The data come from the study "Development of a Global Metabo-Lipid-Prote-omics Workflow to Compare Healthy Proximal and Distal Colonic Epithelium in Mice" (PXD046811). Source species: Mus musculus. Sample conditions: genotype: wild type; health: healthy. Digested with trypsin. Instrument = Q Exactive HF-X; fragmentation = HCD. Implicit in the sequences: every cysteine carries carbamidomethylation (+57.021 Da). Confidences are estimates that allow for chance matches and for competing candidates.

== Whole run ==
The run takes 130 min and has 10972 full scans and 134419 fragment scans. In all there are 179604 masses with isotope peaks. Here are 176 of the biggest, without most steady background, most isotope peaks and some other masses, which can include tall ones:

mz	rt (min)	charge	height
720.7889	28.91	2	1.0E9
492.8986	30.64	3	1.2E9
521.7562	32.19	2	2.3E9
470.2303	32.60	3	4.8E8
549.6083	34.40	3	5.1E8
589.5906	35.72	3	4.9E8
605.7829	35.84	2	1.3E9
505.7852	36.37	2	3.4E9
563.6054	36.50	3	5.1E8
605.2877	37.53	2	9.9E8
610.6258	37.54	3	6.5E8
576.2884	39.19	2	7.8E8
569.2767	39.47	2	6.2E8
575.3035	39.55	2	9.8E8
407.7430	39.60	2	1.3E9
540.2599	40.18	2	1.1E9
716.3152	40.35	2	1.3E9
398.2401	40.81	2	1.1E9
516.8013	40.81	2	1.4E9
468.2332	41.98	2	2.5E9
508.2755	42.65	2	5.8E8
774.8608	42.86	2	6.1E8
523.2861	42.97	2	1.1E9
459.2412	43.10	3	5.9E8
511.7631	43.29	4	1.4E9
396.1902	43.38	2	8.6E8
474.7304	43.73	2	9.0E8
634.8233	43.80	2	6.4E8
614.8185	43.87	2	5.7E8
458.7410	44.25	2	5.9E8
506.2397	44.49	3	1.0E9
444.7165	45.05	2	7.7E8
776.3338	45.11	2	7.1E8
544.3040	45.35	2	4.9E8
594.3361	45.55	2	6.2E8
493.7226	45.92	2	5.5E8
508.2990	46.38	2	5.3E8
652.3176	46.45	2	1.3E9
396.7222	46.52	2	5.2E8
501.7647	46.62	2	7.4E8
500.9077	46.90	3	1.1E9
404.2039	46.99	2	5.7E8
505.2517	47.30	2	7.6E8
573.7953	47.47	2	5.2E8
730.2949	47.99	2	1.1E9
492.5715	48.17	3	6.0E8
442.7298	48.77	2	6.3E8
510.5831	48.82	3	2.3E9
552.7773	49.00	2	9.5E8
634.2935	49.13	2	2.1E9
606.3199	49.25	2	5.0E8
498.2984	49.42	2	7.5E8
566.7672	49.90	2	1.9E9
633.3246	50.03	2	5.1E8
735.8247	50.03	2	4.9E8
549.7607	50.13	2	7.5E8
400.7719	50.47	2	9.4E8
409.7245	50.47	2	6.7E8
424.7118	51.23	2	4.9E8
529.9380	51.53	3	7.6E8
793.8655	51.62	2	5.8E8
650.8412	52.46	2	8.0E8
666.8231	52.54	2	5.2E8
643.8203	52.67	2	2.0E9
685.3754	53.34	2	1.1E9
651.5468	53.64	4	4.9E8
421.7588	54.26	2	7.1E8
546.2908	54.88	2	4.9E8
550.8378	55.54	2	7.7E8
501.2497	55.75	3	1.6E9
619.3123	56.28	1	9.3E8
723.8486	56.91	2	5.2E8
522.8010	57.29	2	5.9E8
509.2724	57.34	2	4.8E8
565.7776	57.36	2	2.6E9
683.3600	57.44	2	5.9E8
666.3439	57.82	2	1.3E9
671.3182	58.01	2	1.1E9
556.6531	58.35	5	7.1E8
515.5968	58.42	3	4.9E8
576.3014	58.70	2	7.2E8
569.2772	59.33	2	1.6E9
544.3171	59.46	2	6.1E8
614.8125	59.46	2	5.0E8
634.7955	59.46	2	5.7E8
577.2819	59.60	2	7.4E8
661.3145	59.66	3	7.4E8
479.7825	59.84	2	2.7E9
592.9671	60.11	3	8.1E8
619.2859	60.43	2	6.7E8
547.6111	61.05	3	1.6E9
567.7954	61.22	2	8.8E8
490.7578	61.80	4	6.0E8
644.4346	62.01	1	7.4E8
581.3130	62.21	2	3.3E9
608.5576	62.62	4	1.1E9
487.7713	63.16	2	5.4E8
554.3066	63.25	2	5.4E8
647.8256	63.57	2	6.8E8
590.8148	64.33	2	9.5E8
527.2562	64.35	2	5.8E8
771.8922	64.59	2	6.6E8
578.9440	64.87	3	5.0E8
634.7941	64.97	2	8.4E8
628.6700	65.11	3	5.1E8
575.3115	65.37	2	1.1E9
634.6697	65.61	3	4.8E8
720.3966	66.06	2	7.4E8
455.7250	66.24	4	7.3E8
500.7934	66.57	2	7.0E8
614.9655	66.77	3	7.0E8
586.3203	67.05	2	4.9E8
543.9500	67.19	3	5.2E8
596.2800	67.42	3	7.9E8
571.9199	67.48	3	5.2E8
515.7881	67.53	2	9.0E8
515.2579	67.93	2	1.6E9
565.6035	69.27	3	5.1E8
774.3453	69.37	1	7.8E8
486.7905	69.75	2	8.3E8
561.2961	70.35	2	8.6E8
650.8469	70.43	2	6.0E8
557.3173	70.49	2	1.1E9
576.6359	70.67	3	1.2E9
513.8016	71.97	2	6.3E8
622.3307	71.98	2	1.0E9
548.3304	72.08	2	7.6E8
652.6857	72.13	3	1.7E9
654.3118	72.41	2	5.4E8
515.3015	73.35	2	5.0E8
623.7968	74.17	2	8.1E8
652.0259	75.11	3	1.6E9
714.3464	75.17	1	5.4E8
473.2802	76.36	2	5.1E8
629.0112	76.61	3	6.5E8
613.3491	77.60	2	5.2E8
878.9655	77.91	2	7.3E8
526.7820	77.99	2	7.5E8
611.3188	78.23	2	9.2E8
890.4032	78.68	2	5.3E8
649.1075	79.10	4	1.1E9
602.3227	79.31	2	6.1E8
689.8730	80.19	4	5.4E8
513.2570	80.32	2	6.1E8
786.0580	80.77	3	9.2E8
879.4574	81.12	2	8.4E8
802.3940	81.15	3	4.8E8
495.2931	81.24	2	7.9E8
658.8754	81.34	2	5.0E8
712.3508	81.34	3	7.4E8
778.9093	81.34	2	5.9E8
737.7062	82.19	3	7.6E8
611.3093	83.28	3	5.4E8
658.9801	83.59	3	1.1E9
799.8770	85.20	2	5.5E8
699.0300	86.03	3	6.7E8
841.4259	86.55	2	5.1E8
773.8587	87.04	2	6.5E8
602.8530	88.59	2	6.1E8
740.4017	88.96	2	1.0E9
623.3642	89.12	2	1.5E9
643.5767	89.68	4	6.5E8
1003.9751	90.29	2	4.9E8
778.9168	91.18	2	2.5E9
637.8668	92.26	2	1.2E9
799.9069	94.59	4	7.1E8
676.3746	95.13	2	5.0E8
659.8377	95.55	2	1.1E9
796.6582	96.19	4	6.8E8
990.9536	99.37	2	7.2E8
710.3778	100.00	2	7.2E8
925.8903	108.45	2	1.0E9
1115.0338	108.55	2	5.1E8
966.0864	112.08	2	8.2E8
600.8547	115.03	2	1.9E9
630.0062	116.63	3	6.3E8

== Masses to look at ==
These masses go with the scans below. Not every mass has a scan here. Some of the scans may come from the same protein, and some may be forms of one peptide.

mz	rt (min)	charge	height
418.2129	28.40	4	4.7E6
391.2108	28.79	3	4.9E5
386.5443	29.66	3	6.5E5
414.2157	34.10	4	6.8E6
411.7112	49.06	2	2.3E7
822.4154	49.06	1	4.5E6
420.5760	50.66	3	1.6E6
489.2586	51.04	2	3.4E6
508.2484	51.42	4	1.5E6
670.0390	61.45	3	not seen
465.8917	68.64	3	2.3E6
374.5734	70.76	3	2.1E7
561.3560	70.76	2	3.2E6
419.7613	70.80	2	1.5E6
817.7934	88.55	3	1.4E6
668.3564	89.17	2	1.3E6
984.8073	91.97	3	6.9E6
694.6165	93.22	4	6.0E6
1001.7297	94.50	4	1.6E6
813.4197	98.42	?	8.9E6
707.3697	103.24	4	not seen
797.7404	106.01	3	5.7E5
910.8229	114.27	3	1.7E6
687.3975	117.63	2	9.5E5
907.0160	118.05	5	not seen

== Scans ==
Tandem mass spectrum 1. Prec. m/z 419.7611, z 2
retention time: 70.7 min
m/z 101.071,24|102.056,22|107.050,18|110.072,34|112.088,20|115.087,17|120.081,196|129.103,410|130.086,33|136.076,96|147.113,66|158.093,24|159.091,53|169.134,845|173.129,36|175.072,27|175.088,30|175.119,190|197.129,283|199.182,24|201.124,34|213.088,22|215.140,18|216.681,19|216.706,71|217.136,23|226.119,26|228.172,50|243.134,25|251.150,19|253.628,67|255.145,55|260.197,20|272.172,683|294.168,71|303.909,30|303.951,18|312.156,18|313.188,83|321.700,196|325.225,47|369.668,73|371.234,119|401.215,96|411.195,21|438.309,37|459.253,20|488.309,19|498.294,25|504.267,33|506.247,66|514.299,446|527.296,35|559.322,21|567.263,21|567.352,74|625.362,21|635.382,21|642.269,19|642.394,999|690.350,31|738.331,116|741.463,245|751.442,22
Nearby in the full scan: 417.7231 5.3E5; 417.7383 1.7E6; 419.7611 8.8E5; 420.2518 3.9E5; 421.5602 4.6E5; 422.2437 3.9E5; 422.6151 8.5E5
Leading candidate: PVKLEPR (99%)
Fragment matches: y5 = 642.39; a2 = 169.13; y2 = 272.17; y4 = 514.30; b2 = 197.13; y6 = 741.46; y5++ = 321.70; y1 = 175.12; y6++ = 371.23; y3 = 401.22; y5-NH3++ = 313.19; b5 = 567.35; y2-NH3 = 255.15; internal-VK = 228.17; b3 = 325.23; b4 = 438.31; internal-LE = 243.13; y1-NH3 = 158.09; Imm-E = 102.06; y5-NH3 = 625.36; Imm-R-NH3 = 112.09; internal-LE-CO = 215.14

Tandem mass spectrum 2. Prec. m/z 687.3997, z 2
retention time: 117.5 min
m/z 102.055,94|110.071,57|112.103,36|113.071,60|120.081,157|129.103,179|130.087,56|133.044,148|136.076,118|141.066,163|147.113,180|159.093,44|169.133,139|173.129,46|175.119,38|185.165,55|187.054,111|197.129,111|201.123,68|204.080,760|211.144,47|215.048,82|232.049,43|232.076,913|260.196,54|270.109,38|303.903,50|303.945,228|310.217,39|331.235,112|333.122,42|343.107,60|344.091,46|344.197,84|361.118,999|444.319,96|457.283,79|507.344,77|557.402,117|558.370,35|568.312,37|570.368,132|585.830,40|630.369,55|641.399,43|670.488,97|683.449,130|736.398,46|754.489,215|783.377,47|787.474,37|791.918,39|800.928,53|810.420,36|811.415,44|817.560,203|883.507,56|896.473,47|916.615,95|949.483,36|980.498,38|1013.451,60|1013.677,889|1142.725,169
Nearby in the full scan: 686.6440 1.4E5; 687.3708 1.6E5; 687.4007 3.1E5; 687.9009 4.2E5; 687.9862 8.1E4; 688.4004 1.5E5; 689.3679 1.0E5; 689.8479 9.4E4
Leading candidate: CAEPVFLLLAIK (99%)
Fragment matches: b3 = 361.12; b2 = 232.08; y9 = 1013.68; a2 = 204.08; y7 = 817.56; y1 = 147.11; y1-H2O = 129.10; y10 = 1142.73; Imm-F = 120.08; a1 = 133.04; internal-PV-CO = 169.13; internal-PVFLL = 570.37; internal-PVFLLL = 683.45; y5 = 557.40; y3 = 331.24; internal-PV = 197.13; y6 = 670.49; y4 = 444.32; y8 = 916.62; Imm-E = 102.06; internal-PVF = 344.20; internal-PVFL = 457.28; y9++ = 507.34; b3-H2O = 343.11; y1-NH3 = 130.09; y2 = 260.20; a3 = 333.12

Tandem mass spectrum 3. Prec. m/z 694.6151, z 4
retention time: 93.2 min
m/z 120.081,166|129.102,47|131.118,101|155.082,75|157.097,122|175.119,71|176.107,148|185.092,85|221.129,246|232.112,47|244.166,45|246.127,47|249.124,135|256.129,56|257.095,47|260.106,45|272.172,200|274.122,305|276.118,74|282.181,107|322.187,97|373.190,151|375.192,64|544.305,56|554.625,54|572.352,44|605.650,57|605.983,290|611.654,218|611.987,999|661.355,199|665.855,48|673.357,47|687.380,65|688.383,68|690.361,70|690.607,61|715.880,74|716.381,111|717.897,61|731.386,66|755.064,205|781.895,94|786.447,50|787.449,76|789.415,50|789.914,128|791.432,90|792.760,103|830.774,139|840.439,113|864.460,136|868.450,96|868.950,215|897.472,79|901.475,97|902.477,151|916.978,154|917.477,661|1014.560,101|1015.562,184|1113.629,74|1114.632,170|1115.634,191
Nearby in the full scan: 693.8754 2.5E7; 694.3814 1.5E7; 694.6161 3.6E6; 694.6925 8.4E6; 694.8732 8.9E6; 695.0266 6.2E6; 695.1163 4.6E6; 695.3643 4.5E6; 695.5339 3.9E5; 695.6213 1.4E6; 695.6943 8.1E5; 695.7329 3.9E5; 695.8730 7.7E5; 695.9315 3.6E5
Leading candidate: SPTNLANRQPDFISFGLVGGRPEFR (99%)
Fragment matches: y20+++ = 755.06; y12++ = 661.36; Imm-F = 120.08; y22+++ = 830.77; y23+++ = 864.46; a2 = 157.10; y15-NH3++ = 840.44; y21+++ = 792.76; y2 = 322.19; y14++ = 791.43; b2 = 185.09; y16++ = 897.47; y1 = 175.12; parent-NH3++++ = 690.36; y19+++ = 731.39; y13++ = 717.90; parent-NH3++++ M+1 = 690.61; y10++ = 544.31
Further peaks fit a co-eluting peptide: ICVLDVDLQGVR (2+), giving b2 = 274.12; b3 = 373.19; y5 = 572.35; y6 = 687.38; y7 = 786.45; y8 = 901.48; y9 = 1014.56; y10 = 1113.63

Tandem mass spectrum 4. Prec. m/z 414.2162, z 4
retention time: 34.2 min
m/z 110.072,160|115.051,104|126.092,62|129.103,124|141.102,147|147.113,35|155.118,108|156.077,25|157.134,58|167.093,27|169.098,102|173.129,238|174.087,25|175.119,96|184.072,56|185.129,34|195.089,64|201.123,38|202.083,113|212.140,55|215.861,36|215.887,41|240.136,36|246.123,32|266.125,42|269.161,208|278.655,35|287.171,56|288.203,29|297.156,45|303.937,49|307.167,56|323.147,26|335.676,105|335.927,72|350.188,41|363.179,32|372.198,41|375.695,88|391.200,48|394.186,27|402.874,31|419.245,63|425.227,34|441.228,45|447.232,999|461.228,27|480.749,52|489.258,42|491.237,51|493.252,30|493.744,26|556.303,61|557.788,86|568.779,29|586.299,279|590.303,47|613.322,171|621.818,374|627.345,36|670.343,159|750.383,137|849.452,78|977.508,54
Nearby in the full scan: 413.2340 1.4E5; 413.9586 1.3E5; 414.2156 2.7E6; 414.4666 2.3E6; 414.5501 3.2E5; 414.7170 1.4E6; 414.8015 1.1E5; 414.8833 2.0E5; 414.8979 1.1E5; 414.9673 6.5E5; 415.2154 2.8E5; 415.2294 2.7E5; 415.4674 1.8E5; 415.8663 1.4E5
Leading candidate: GGSLPAGHQVHGHMLR (99%)
Fragment matches: y12+++ = 447.23; y11++ = 621.82; y10++ = 586.30; internal-SL-CO = 173.13; y5 = 613.32; Imm-H = 110.07; y12++ = 670.34; internal-PA-CO = 141.10; y6 = 750.38; b3 = 202.08; b2 = 115.05; internal-PA = 169.10; y1 = 175.12; y6++ = 375.70; y9++ = 557.79; y7 = 849.45; internal-GH = 195.09; y3 = 419.25; y4 = 556.30; y5++ = 307.17; b3-H2O = 184.07; y8 = 977.51; y8-NH3++ = 480.75; internal-PAGHQ = 491.24; y10+++ = 391.20; internal-PAGHQV = 590.30; b4-H2O = 297.16; internal-HQ = 266.13; y8++ = 489.26; y9+++ = 372.20; internal-SL = 201.12; y4++ = 278.66; y7++ = 425.23; internal-PAGH = 363.18; y2 = 288.20; internal-AGHQ = 394.19; internal-GH-CO = 167.09; internal-GHQ = 323.15; a3 = 174.09

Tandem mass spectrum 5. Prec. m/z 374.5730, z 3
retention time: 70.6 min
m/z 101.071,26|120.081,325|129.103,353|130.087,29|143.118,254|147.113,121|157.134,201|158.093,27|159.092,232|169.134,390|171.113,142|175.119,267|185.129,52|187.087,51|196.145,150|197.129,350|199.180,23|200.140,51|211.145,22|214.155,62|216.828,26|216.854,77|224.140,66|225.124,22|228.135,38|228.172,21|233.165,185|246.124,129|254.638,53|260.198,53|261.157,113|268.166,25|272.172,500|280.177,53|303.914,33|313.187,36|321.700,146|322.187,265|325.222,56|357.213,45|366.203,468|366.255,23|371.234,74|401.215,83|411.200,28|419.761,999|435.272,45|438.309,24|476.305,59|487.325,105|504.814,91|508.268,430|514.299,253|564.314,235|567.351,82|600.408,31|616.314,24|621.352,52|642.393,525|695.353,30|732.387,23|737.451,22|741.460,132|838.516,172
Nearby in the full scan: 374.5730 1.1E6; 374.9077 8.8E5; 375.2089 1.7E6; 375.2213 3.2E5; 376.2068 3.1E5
Against scan 1, this peptide measures about 283.19 Da heavier. The peaks in common include that scan's y1, y2, y3, y4, y5, y5++, y6 and y6++.
Leading candidate: LGIPVKLEPR (99%)
Fragment matches: y7++ = 419.76; y5 = 642.39; y2 = 272.17; internal-PV-CO = 169.13; internal-PV = 197.13; y1 = 175.12; a2 = 143.12; y4 = 514.30; y7 = 838.52; y5++ = 321.70; b2 = 171.11; y6 = 741.46; y9++ = 504.81; y3 = 401.22; internal-PVKLE = 567.35; y6++ = 371.23; y8++ = 476.31; internal-PVK = 325.22; y7+++ = 280.18; y5-NH3++ = 313.19; y1-NH3 = 158.09; internal-GIP = 268.17; internal-IPVK = 438.31; internal-IP = 211.15; internal-VK = 228.17

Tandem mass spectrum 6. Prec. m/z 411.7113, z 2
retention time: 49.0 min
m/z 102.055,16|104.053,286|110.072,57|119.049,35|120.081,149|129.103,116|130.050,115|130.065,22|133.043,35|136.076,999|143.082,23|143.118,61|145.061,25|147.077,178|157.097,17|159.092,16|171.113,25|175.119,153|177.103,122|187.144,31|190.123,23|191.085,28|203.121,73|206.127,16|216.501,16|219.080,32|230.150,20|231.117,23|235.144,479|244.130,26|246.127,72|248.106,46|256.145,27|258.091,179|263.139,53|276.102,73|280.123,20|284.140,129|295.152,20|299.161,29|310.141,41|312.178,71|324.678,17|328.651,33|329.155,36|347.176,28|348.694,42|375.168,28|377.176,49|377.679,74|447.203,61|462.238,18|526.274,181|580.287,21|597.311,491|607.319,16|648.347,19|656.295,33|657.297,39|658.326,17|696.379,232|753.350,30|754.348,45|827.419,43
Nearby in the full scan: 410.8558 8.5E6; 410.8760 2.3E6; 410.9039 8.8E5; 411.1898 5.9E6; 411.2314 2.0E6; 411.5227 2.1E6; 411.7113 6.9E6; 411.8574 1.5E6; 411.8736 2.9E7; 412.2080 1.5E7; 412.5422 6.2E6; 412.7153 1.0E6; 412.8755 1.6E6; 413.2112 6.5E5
Leading candidate: TKMTEGR (85%)
Fragment matches: Imm-M = 104.05; y1 = 175.12; b2 = 230.15; b4 = 462.24; Imm-E = 102.06
Further peaks fit a co-eluting peptide: YVGSMVADVHR (3+), giving b2 = 263.14; y2 = 312.18; y4 = 526.27; y5 = 597.31; y6 = 696.38; y7 = 827.42

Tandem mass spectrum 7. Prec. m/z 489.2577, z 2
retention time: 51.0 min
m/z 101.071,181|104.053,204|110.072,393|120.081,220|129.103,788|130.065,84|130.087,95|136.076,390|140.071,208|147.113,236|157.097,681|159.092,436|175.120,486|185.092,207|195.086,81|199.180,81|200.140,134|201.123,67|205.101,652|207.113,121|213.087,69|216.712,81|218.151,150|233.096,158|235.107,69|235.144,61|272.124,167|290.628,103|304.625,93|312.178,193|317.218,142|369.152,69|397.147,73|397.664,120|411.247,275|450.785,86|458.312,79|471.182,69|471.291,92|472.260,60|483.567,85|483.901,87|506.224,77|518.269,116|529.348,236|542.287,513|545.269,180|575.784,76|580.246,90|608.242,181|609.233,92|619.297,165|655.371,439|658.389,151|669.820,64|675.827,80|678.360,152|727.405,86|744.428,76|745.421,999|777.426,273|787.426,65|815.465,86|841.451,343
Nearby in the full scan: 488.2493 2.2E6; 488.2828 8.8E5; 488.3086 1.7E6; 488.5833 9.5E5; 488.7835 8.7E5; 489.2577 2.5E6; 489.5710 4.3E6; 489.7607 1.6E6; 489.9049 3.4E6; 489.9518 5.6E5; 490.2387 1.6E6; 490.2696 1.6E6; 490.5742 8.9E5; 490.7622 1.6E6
Leading candidate: TMSEAALVR (99%)
Fragment matches: y7 = 745.42; a2 = 205.10; y1 = 175.12; y5 = 529.35; Imm-M = 104.05; internal-EAA = 272.12; b2 = 233.10; y6 = 658.39; y7-H2O = 727.41; y4 = 458.31
Further peaks fit a co-eluting peptide: QTSDGHWLMVHR (3+), giving y2 = 312.18; y3 = 411.25; y4 = 542.29; y5 = 655.37; y6 = 841.45

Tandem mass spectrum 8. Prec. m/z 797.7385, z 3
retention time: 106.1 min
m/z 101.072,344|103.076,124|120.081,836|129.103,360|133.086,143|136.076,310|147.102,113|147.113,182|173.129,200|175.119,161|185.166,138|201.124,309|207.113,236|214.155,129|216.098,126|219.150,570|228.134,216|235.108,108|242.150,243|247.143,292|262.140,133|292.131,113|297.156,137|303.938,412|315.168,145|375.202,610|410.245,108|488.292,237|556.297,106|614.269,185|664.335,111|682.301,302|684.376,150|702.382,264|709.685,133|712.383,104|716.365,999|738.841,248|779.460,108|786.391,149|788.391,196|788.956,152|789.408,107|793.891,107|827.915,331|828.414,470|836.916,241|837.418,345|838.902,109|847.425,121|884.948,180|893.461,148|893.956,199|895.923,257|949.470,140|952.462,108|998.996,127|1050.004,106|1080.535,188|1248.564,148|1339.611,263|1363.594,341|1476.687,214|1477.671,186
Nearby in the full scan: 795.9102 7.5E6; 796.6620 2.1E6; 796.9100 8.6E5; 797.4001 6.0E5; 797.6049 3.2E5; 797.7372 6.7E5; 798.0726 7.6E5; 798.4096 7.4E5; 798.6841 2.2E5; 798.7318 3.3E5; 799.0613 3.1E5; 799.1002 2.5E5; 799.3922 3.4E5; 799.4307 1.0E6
Leading candidate: FVQLINTVLN[Deamidated]GDQHFMSALDK (98%)
Fragment matches: Imm-F = 120.08; b3 = 375.20; a2 = 219.15; y1-H2O = 129.10; Imm-Q = 101.07; y12 = 1363.59; y12++ = 682.30; b2 = 247.14; y16++ = 895.92; y13++ = 738.84; b4 = 488.29; y13 = 1476.69; y14++ = 788.39; y1 = 147.11; y11 = 1248.56; internal-NTV = 315.17; internal-NTV-H2O = 297.16; y2 = 262.14; y6 = 664.34; y15++ = 838.90; y17++ = 952.46

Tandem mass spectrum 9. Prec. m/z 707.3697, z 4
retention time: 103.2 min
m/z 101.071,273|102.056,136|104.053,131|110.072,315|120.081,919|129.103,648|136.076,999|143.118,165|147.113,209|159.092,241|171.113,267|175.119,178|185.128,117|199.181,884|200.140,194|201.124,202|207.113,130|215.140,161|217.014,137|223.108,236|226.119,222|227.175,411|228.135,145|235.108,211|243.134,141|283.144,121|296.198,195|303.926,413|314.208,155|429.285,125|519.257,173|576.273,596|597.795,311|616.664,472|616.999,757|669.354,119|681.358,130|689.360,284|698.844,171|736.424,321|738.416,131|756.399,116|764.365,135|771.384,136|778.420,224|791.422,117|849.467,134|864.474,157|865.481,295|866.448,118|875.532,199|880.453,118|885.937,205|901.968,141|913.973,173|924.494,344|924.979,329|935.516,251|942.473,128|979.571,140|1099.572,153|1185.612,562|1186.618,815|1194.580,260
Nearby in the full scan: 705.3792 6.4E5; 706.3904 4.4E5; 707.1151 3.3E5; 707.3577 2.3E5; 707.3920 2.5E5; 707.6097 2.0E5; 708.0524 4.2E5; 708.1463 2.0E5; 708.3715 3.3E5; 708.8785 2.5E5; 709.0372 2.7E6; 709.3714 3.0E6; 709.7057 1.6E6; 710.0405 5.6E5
Leading candidate: SKDFISLGLQDGHLVFSYQLGSGEAR as its M+2 isotope (60%)
Fragment matches: Imm-Y = 136.08; Imm-F = 120.08; b11-H2O = 1186.62; y6 = 576.27; Imm-H = 110.07; y7 = 689.36; Imm-Q = 101.07; internal-ISL-H2O = 296.20; y1 = 175.12; b17-H2O++ = 913.97; y5 = 519.26; internal-ISL = 314.21; Imm-E = 102.06; b7 = 791.42; b14++ = 756.40

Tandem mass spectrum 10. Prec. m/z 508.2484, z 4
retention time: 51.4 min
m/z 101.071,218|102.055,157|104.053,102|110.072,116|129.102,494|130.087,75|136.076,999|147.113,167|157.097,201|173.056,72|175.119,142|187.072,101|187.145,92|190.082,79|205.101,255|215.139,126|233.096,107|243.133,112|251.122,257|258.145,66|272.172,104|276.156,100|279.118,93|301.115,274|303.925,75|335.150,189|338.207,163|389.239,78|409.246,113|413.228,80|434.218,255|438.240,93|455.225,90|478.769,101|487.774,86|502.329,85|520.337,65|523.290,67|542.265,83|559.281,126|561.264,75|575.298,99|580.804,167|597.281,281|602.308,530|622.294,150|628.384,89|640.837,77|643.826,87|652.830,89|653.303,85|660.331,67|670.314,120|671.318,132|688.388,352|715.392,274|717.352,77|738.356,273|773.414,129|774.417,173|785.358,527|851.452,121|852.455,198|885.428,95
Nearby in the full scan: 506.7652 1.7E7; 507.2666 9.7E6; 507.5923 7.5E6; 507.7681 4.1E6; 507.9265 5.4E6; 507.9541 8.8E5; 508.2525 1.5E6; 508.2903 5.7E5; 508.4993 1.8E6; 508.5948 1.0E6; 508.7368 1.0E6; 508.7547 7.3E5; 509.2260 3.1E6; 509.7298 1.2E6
Leading candidate: LRLHHMSVADSGEYVCR (99%)
Fragment matches: Imm-Y = 136.08; y4 = 597.28; y3 = 434.22; y2 = 335.15; b10++ = 580.80; Imm-E = 102.06; y1 = 175.12; Imm-H = 110.07; Imm-M = 104.05; b8-H2O++ = 478.77; b7++ = 438.24; b12++ = 652.83; b12-H2O++ = 643.83; b8++ = 487.77; b4-H2O = 502.33; b13++ = 717.35; b9++ = 523.29; internal-SVA = 258.15; b4 = 520.34
Further peaks fit a co-eluting peptide: KNPDSQYGELIEK (3+), giving y1 = 147.11; y2 = 276.16; y3 = 389.24; b4 = 455.23; b6 = 670.31; y6 = 688.39; y7 = 851.45

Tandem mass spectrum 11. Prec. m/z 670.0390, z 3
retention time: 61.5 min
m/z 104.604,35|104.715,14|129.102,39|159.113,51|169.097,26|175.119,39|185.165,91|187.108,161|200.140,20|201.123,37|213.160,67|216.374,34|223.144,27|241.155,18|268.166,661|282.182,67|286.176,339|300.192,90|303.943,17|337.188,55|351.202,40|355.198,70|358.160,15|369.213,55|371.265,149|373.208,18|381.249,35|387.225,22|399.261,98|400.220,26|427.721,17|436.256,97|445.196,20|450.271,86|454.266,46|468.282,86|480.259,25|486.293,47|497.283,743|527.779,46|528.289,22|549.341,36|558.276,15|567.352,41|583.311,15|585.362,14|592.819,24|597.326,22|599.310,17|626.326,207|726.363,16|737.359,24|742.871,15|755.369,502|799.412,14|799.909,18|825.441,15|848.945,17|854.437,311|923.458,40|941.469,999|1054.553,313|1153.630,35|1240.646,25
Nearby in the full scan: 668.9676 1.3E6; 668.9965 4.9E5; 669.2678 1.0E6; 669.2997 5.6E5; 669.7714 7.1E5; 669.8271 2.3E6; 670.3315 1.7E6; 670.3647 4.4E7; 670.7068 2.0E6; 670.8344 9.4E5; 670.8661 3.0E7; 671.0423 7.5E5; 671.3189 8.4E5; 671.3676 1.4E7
Leading candidate: no confident match

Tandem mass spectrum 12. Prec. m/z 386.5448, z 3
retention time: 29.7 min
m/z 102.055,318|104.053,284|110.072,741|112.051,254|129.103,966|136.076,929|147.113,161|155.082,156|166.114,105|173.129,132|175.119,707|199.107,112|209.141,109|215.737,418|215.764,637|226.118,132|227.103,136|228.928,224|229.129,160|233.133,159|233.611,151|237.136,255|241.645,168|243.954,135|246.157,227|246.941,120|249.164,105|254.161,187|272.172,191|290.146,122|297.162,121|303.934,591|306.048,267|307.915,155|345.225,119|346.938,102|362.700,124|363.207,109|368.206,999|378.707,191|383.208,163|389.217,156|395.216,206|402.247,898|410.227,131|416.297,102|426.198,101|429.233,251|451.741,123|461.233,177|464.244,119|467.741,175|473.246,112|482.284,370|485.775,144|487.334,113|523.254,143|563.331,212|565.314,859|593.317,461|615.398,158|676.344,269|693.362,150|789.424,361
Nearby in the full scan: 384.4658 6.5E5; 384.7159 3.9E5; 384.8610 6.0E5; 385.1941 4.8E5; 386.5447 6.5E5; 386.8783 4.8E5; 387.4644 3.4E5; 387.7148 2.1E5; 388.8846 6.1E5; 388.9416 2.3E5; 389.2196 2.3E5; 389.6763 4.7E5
Leading candidate: RPGGPQYGVAR (99%)
Fragment matches: b4 = 368.21; Imm-Y = 136.08; y4 = 402.25; y5 = 565.31; y1 = 175.12; b6 = 593.32; y6-NH3 = 676.34; b2-NH3 = 237.14; y2 = 246.16; b2 = 254.16; y2-NH3 = 229.13; b5++ = 233.13; y6 = 693.36; b6++ = 297.16; y3 = 345.23

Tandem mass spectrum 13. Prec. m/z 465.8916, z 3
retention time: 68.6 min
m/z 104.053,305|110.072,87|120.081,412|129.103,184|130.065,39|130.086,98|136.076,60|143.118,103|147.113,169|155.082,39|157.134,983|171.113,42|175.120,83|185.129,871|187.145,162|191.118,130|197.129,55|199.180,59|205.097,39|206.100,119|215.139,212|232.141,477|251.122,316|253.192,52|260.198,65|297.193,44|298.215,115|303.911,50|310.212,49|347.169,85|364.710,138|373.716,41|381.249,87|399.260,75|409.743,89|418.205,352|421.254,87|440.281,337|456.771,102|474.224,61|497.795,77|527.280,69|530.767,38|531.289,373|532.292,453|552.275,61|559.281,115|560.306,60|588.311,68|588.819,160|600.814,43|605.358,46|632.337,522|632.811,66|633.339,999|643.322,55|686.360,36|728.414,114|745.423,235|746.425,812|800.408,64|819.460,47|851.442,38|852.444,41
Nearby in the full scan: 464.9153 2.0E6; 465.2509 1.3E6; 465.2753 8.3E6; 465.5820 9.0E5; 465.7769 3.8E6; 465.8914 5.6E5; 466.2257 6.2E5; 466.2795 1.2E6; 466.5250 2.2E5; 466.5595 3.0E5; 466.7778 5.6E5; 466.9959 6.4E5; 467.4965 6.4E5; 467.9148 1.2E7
Leading candidate: MFGLM[Oxidation]NSHAMLK (99%)
Fragment matches: Imm-F = 120.08; a2 = 251.12; Imm-M = 104.05; y1-H2O = 129.10; y1 = 147.11; y10++ = 559.28; y1-NH3 = 130.09; Imm-H = 110.07; y10-CH4SO++ = 527.28; y11++ = 632.81; y2 = 260.20; y7 = 800.41; y8++ = 474.22; y11-CH4SO++ = 600.81; y9++ = 530.77; y6 = 686.36
Further peaks fit a co-eluting peptide: ALLTLADGR (2+), giving y1 = 175.12; b2 = 185.13; y2 = 232.14; y3 = 347.17; b4 = 399.26; y4 = 418.21; y5 = 531.29; y6 = 632.34; y7 = 745.42

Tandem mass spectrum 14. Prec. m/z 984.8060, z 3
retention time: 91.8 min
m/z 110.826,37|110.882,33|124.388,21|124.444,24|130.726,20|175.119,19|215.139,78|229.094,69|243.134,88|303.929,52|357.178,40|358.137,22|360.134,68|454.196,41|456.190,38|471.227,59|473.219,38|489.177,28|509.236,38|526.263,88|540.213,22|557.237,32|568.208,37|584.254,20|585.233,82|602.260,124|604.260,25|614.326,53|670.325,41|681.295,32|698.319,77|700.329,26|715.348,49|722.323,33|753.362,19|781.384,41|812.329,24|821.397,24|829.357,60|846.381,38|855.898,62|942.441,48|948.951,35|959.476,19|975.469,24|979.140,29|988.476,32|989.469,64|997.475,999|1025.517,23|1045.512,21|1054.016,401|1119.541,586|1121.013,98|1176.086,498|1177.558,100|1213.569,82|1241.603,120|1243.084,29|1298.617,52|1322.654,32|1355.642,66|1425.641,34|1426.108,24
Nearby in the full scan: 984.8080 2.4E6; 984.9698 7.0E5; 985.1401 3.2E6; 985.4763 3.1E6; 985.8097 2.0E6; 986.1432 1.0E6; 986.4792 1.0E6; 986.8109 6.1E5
Leading candidate: LENNMLMLPSVRPEDAGTYVCTATNR (99%)
Fragment matches: y18++ = 997.48; y20++ = 1119.54; y21++ = 1176.09; y19++ = 1054.02; b5 = 602.26; y22++ = 1241.60; b2 = 243.13; b5-NH3 = 585.23; y11 = 1213.57; a2 = 215.14; b6-NH3 = 698.32; internal-NN = 229.09; internal-NNM = 360.13; y24++ = 1355.64; y15++ = 855.90; b7-NH3 = 829.36; b4 = 471.23; y23++ = 1298.62; b6 = 715.35; b8-NH3 = 942.44; b4-NH3 = 454.20; b3 = 357.18; b7 = 846.38; internal-NNML = 473.22; y17++ = 948.95; y6 = 722.32; y18-H2O++ = 988.48; parent-NH3+++ = 979.14; internal-ENNM = 489.18; y7 = 821.40; internal-ENN = 358.14; y19-NH3++ = 1045.51; b5-H2O = 584.25; b8 = 959.48; y1 = 175.12

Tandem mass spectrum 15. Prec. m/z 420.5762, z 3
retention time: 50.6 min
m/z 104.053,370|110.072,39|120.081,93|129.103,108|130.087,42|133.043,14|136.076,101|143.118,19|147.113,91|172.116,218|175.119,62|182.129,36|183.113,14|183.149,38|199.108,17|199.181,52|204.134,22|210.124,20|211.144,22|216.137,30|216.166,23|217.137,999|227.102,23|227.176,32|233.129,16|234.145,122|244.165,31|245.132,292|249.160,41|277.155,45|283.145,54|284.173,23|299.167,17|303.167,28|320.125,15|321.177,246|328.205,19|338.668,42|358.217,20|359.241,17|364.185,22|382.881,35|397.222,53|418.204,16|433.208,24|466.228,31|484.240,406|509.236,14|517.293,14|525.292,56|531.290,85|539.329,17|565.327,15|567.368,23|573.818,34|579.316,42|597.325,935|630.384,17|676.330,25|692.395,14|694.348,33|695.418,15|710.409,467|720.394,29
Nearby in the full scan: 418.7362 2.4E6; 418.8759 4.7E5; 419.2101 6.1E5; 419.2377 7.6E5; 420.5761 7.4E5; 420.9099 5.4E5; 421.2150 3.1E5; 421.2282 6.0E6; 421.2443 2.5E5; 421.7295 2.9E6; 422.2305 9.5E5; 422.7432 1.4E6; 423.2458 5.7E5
Leading candidate: LPPEQGAGLLHK (90%)
Fragment matches: y1-H2O = 129.10; y1 = 147.11; y10++ = 525.29; y1-NH3 = 130.09; Imm-H = 110.07; a2 = 183.15; y11+++ = 382.88; y11++ = 573.82; b7-NH3 = 676.33; y2 = 284.17; y5 = 567.37; b2 = 211.14; y7 = 695.42
Further peaks fit a co-eluting peptide: MLIYSSK (2+), giving y2 = 234.15; b2 = 245.13; y3 = 321.18; b3 = 358.22; y4 = 484.24; y5 = 597.33; y6 = 710.41

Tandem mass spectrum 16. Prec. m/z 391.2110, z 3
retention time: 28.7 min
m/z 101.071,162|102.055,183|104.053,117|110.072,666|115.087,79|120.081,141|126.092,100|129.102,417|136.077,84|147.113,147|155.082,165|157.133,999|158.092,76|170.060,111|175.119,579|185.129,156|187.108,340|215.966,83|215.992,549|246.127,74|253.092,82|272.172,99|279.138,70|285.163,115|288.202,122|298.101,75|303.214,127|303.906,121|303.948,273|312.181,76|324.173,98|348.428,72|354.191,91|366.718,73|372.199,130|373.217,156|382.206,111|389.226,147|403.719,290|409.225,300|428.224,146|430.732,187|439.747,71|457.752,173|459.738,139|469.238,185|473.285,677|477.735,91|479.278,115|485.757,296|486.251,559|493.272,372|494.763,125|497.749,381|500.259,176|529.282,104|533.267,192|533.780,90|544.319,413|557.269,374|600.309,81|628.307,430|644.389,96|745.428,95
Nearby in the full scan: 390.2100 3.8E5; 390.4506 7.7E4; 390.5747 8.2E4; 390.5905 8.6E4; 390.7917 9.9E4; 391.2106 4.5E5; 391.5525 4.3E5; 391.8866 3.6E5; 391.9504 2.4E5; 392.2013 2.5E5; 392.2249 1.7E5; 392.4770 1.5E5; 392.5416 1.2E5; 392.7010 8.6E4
Leading candidate: ARAEEAAGQLR (99%)
Fragment matches: y4 = 473.29; y1 = 175.12; b6 = 628.31; y5 = 544.32; b5 = 557.27; Imm-E = 102.06; Imm-Q = 101.07; b4 = 428.22; y2 = 288.20; a6 = 600.31; y1-NH3 = 158.09; b5++ = 279.14

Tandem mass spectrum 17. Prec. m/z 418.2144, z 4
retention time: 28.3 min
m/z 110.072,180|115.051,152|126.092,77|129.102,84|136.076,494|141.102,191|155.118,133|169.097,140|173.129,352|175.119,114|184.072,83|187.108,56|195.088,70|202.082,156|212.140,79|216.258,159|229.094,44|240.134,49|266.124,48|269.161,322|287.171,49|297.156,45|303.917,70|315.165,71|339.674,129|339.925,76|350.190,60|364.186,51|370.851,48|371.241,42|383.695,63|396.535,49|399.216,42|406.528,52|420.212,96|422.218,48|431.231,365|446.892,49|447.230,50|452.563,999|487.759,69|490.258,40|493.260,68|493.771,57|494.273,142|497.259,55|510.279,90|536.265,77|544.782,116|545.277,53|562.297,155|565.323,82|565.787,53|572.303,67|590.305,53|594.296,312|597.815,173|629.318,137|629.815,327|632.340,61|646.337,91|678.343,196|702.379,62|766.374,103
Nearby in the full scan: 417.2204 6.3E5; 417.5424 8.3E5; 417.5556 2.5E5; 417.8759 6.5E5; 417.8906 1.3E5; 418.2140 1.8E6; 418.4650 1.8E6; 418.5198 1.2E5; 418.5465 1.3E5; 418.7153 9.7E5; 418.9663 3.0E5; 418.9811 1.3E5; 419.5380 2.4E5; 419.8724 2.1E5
Relative to scan 4, this peptide measures about 15.99 Da heavier. Shared peaks include that scan's b2, b3 and y1. Shifted by that mass, divided by the ion's charge: scan 4's y4 to 572.30, y5 to 629.32, y6 to 766.37, y6++ to 383.70, y8++ to 497.26.
Leading candidate: GGSLPAGHQVHGHM[Oxidation]LR (99%)
Fragment matches: y12+++ = 452.56; y11++ = 629.82; y10++ = 594.30; y12++ = 678.34; internal-PA-CO = 141.10; Imm-H = 110.07; y11-CH4SO++ = 597.82; b3 = 202.08; y10-CH4SO++ = 562.30; b2 = 115.05; internal-PA = 169.10; y5 = 629.32; y1 = 175.12; y6 = 766.37; y11+++ = 420.21; b3-H2O = 184.07; y5-CH4SO = 565.32; b4 = 315.17; internal-GH = 195.09; y4 = 572.30; y6++ = 383.70; y6-CH4SO = 702.38; y8++ = 497.26; y9++ = 565.79; internal-PAGHQV = 590.31; a4 = 287.17; y10+++ = 396.54; internal-HQ = 266.12; internal-GHQV = 422.22; b4-H2O = 297.16; y3-CH4SO = 371.24; y13+++ = 490.26

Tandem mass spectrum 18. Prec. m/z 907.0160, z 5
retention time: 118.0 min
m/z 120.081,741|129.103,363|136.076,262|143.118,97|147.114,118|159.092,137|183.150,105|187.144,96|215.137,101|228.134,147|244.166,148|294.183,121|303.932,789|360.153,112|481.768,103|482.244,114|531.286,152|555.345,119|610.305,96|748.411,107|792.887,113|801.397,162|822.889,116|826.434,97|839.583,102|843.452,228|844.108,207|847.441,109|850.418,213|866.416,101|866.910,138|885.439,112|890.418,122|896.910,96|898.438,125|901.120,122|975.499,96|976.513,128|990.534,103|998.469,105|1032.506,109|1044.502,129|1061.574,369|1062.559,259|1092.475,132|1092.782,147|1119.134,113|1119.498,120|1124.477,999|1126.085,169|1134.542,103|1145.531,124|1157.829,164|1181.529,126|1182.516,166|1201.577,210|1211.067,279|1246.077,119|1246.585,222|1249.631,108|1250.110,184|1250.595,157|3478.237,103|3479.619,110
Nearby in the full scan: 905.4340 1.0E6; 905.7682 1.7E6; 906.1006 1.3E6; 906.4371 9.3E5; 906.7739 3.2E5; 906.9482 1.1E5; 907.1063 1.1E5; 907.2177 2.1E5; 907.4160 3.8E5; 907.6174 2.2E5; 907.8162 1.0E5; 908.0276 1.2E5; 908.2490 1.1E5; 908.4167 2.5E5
Leading candidate: KVLDVSNSFAVPFDEDDKDDSVWFLDHDYLENMYGMFK (60%)
Fragment matches: y27+++ = 1124.48; Imm-F = 120.08; b10 = 1061.57; y1-H2O = 129.10; Imm-Y = 136.08; b8 = 843.45; b10++ = 531.29; Imm-W = 159.09; y2 = 294.18; b5 = 555.35; y1 = 147.11; y4 = 482.24; internal-PFD = 360.15; b9 = 990.53; b8-NH3 = 826.43

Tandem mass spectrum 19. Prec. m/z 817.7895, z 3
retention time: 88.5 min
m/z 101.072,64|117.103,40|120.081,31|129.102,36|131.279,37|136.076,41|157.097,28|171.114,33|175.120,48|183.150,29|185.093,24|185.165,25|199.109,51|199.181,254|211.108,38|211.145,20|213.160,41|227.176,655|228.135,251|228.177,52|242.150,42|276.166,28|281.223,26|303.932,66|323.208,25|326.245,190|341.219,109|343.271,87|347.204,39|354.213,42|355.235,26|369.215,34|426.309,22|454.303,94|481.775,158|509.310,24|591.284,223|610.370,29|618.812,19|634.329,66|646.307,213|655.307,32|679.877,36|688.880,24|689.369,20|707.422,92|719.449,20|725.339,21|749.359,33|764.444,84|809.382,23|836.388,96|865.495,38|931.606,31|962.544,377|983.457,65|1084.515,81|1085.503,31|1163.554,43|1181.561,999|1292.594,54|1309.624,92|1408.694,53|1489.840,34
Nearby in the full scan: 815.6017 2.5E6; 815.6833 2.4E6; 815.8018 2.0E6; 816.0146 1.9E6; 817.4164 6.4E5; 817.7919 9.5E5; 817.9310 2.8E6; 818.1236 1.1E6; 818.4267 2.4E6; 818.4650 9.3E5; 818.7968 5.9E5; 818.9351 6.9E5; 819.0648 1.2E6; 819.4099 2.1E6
Leading candidate: SPPKVPIVIQDDSLPTGPPPQIR (99%)
Fragment matches: y9 = 962.54; y9++ = 481.78; y6 = 707.42; y7 = 764.44; Imm-Q = 101.07; y1 = 175.12; y6++ = 354.21; y8 = 865.50; b13-H2O++ = 679.88; b14 = 1489.84; b9 = 931.61; y5 = 610.37; a2 = 157.10; b2 = 185.09; b13++ = 688.88; b5 = 509.31; b7 = 719.45

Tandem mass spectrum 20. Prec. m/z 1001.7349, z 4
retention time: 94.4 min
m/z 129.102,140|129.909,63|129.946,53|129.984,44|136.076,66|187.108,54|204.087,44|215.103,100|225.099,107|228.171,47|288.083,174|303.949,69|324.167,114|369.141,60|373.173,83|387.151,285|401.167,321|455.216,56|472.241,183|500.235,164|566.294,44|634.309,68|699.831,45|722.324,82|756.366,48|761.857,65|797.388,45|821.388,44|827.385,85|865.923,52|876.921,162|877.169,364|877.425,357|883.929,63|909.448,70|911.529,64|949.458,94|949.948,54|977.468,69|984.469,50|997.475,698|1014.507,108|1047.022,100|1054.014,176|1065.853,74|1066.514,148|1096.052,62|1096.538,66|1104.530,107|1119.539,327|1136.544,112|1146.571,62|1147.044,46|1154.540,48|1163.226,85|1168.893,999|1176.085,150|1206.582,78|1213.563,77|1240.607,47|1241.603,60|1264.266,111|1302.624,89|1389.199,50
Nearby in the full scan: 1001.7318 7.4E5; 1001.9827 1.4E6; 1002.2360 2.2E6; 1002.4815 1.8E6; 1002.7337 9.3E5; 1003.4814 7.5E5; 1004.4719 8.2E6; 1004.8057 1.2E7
Relative to scan 14, this peptide measures about 1051.51 Da heavier. Recurring here: scan 14's y6, y7, y11, y18++, y19++, y20++, y21++ and y22++.
Leading candidate: VDGDLPPDSRLENNMLMLPSVRPEDAGTYVCTATNR (90%)
Fragment matches: y31+++ = 1168.89; y18++ = 997.48; y20++ = 1119.54; internal-DGDL = 401.17; b4 = 387.15; a5 = 472.24; y19++ = 1054.01; internal-DGD = 288.08; b5 = 500.24; y21++ = 1176.09; y30+++ = 1136.54; b2 = 215.10; b17++ = 949.46; b15++ = 827.39; y6 = 722.32; y32+++ = 1206.58; y11 = 1213.56; y28+++ = 1065.85; Imm-Y = 136.08; b14++ = 761.86; b16++ = 883.93; y22++ = 1241.60; b4-H2O = 369.14; a2 = 187.11; y8 = 984.47; y7 = 821.39

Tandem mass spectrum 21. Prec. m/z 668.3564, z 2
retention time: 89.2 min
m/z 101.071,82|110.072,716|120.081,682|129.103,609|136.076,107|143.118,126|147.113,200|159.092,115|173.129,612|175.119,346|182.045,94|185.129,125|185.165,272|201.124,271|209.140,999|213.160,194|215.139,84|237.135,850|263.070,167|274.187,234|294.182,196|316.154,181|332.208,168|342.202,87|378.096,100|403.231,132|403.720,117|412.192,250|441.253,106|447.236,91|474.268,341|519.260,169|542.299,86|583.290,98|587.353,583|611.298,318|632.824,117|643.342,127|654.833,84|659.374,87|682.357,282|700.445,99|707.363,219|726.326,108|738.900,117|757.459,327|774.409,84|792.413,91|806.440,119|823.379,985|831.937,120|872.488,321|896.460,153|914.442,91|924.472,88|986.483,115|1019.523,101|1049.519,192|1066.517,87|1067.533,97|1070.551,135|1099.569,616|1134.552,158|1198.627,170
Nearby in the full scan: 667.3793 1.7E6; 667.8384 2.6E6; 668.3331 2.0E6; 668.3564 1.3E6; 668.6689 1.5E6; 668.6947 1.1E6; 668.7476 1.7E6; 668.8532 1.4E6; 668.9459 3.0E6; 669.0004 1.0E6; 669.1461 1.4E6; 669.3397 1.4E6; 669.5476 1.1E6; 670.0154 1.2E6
Leading candidate: HVLEDVTTFFK (90%)
Fragment matches: a2 = 209.14; b2 = 237.14; Imm-H = 110.07; Imm-F = 120.08; y9 = 1099.57; y1-H2O = 129.10; y1 = 147.11; y2 = 294.18; y10 = 1198.63; b3-H2O = 332.21; y5 = 643.34; y8 = 986.48; y3 = 441.25; internal-VLE = 342.20; y4 = 542.30
Further peaks fit a co-eluting peptide: SLDM[Oxidation]DGIIAEVR (2+), giving y1 = 175.12; b2 = 201.12; y2 = 274.19; y3 = 403.23; y4 = 474.27; y5 = 587.35; y7 = 757.46; y8 = 872.49; y9 = 1019.52; y10 = 1134.55

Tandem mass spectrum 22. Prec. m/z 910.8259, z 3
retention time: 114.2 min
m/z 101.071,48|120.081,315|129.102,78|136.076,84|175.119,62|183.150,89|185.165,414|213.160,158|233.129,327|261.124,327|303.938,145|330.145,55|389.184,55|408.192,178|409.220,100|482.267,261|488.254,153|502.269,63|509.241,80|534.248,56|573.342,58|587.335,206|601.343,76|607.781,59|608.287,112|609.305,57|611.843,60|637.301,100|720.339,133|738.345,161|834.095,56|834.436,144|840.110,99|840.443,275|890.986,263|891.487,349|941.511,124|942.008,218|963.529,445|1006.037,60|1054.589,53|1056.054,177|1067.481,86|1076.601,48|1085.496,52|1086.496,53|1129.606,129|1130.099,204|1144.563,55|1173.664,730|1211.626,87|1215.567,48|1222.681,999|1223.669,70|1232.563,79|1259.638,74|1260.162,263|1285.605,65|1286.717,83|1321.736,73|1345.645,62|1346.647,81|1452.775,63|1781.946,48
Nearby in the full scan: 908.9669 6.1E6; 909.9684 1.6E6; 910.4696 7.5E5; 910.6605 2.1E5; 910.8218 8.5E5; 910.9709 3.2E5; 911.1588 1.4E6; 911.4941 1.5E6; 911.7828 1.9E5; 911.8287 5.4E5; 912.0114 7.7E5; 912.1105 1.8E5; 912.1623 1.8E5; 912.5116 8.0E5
Leading candidate: VIPYFTQTPYSFLPLPTIKDAYR (90%)
Fragment matches: y10 = 1173.66; y8 = 963.53; a2 = 185.17; y15++ M+1 = 891.49; Imm-F = 120.08; y21+++ M+1 = 840.44; y15++ = 890.99; y8++ = 482.27; y16++ M+1 = 942.01; y10++ = 587.34; y19++ M+1 = 1130.10; internal-PYF = 408.19; y18++ = 1056.05; internal-PYFTQT = 738.35; b2 = 213.16; y19++ = 1129.61; y16++ = 941.51; internal-PYFTQ = 637.30; y3 = 409.22; y21+++ = 840.11; Imm-Y = 136.08; internal-PYFT = 509.24; y1 = 175.12; y9 = 1076.60; Imm-Q = 101.07

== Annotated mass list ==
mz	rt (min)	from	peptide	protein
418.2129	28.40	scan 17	GGSLPAGHQVHGHM[Oxidation]LR	Hspg2
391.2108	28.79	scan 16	ARAEEAAGQLR	Rdh14
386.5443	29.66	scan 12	RPGGPQYGVAR	Ptk2b
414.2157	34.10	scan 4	GGSLPAGHQVHGHMLR	Hspg2
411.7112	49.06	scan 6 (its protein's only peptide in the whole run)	TKMTEGR	Frmd4a (rests on one peptide)
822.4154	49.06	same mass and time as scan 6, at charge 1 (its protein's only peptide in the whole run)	TKMTEGR	Frmd4a (rests on one peptide)
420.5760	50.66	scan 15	LPPEQGAGLLHK	Commd8
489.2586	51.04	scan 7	TMSEAALVR	Rassf6
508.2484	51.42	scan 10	LRLHHMSVADSGEYVCR	Hspg2
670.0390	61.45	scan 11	unlabelled	-
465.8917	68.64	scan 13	MFGLM[Oxidation]NSHAMLK	Hspg2
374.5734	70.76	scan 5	LGIPVKLEPR	Hspg2
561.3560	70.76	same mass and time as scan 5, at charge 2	LGIPVKLEPR	Hspg2
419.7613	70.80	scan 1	PVKLEPR	Hspg2
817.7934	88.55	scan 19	SPPKVPIVIQDDSLPTGPPPQIR	Szrd1
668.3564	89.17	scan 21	HVLEDVTTFFK	Commd8
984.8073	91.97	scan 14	LENNMLMLPSVRPEDAGTYVCTATNR	Hspg2
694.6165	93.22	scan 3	SPTNLANRQPDFISFGLVGGRPEFR	Hspg2
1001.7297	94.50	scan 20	VDGDLPPDSRLENNMLMLPSVRPEDAGTYVCTATNR	Hspg2
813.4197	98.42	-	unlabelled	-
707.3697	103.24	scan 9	SKDFISLGLQDGHLVFSYQLGSGEAR as its M+2 isotope (uncertain)	Hspg2, if the peptide is right
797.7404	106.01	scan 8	FVQLINTVLN[Deamidated]GDQHFMSALDK	Cul2
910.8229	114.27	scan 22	VIPYFTQTPYSFLPLPTIKDAYR	Hspg2
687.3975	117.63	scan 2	CAEPVFLLLAIK	B3gnt3
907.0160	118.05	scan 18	KVLDVSNSFAVPFDEDDKDDSVWFLDHDYLENMYGMFK (uncertain)	Psmd7, if the peptide is right

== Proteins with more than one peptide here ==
- Scans 1, 3, 4, 5, 10, 13, 14, 17, 20 and 22: 9 peptides of Basement membrane-specific heparan sulfate proteoglycan core protein (Hspg2, Q05793). These scans cover residues 2006-2022, 2186-2201, 2471-2492, 2932-2967, 2983-3005 and 3030-3054 of its 3707 residues. Scan 9 may belong here too.
- Scans 15 and 21: 2 peptides of COMM domain-containing protein 8 (Commd8, Q9CZG3). These scans cover residues 15-26 and 53-63 of its 183 residues.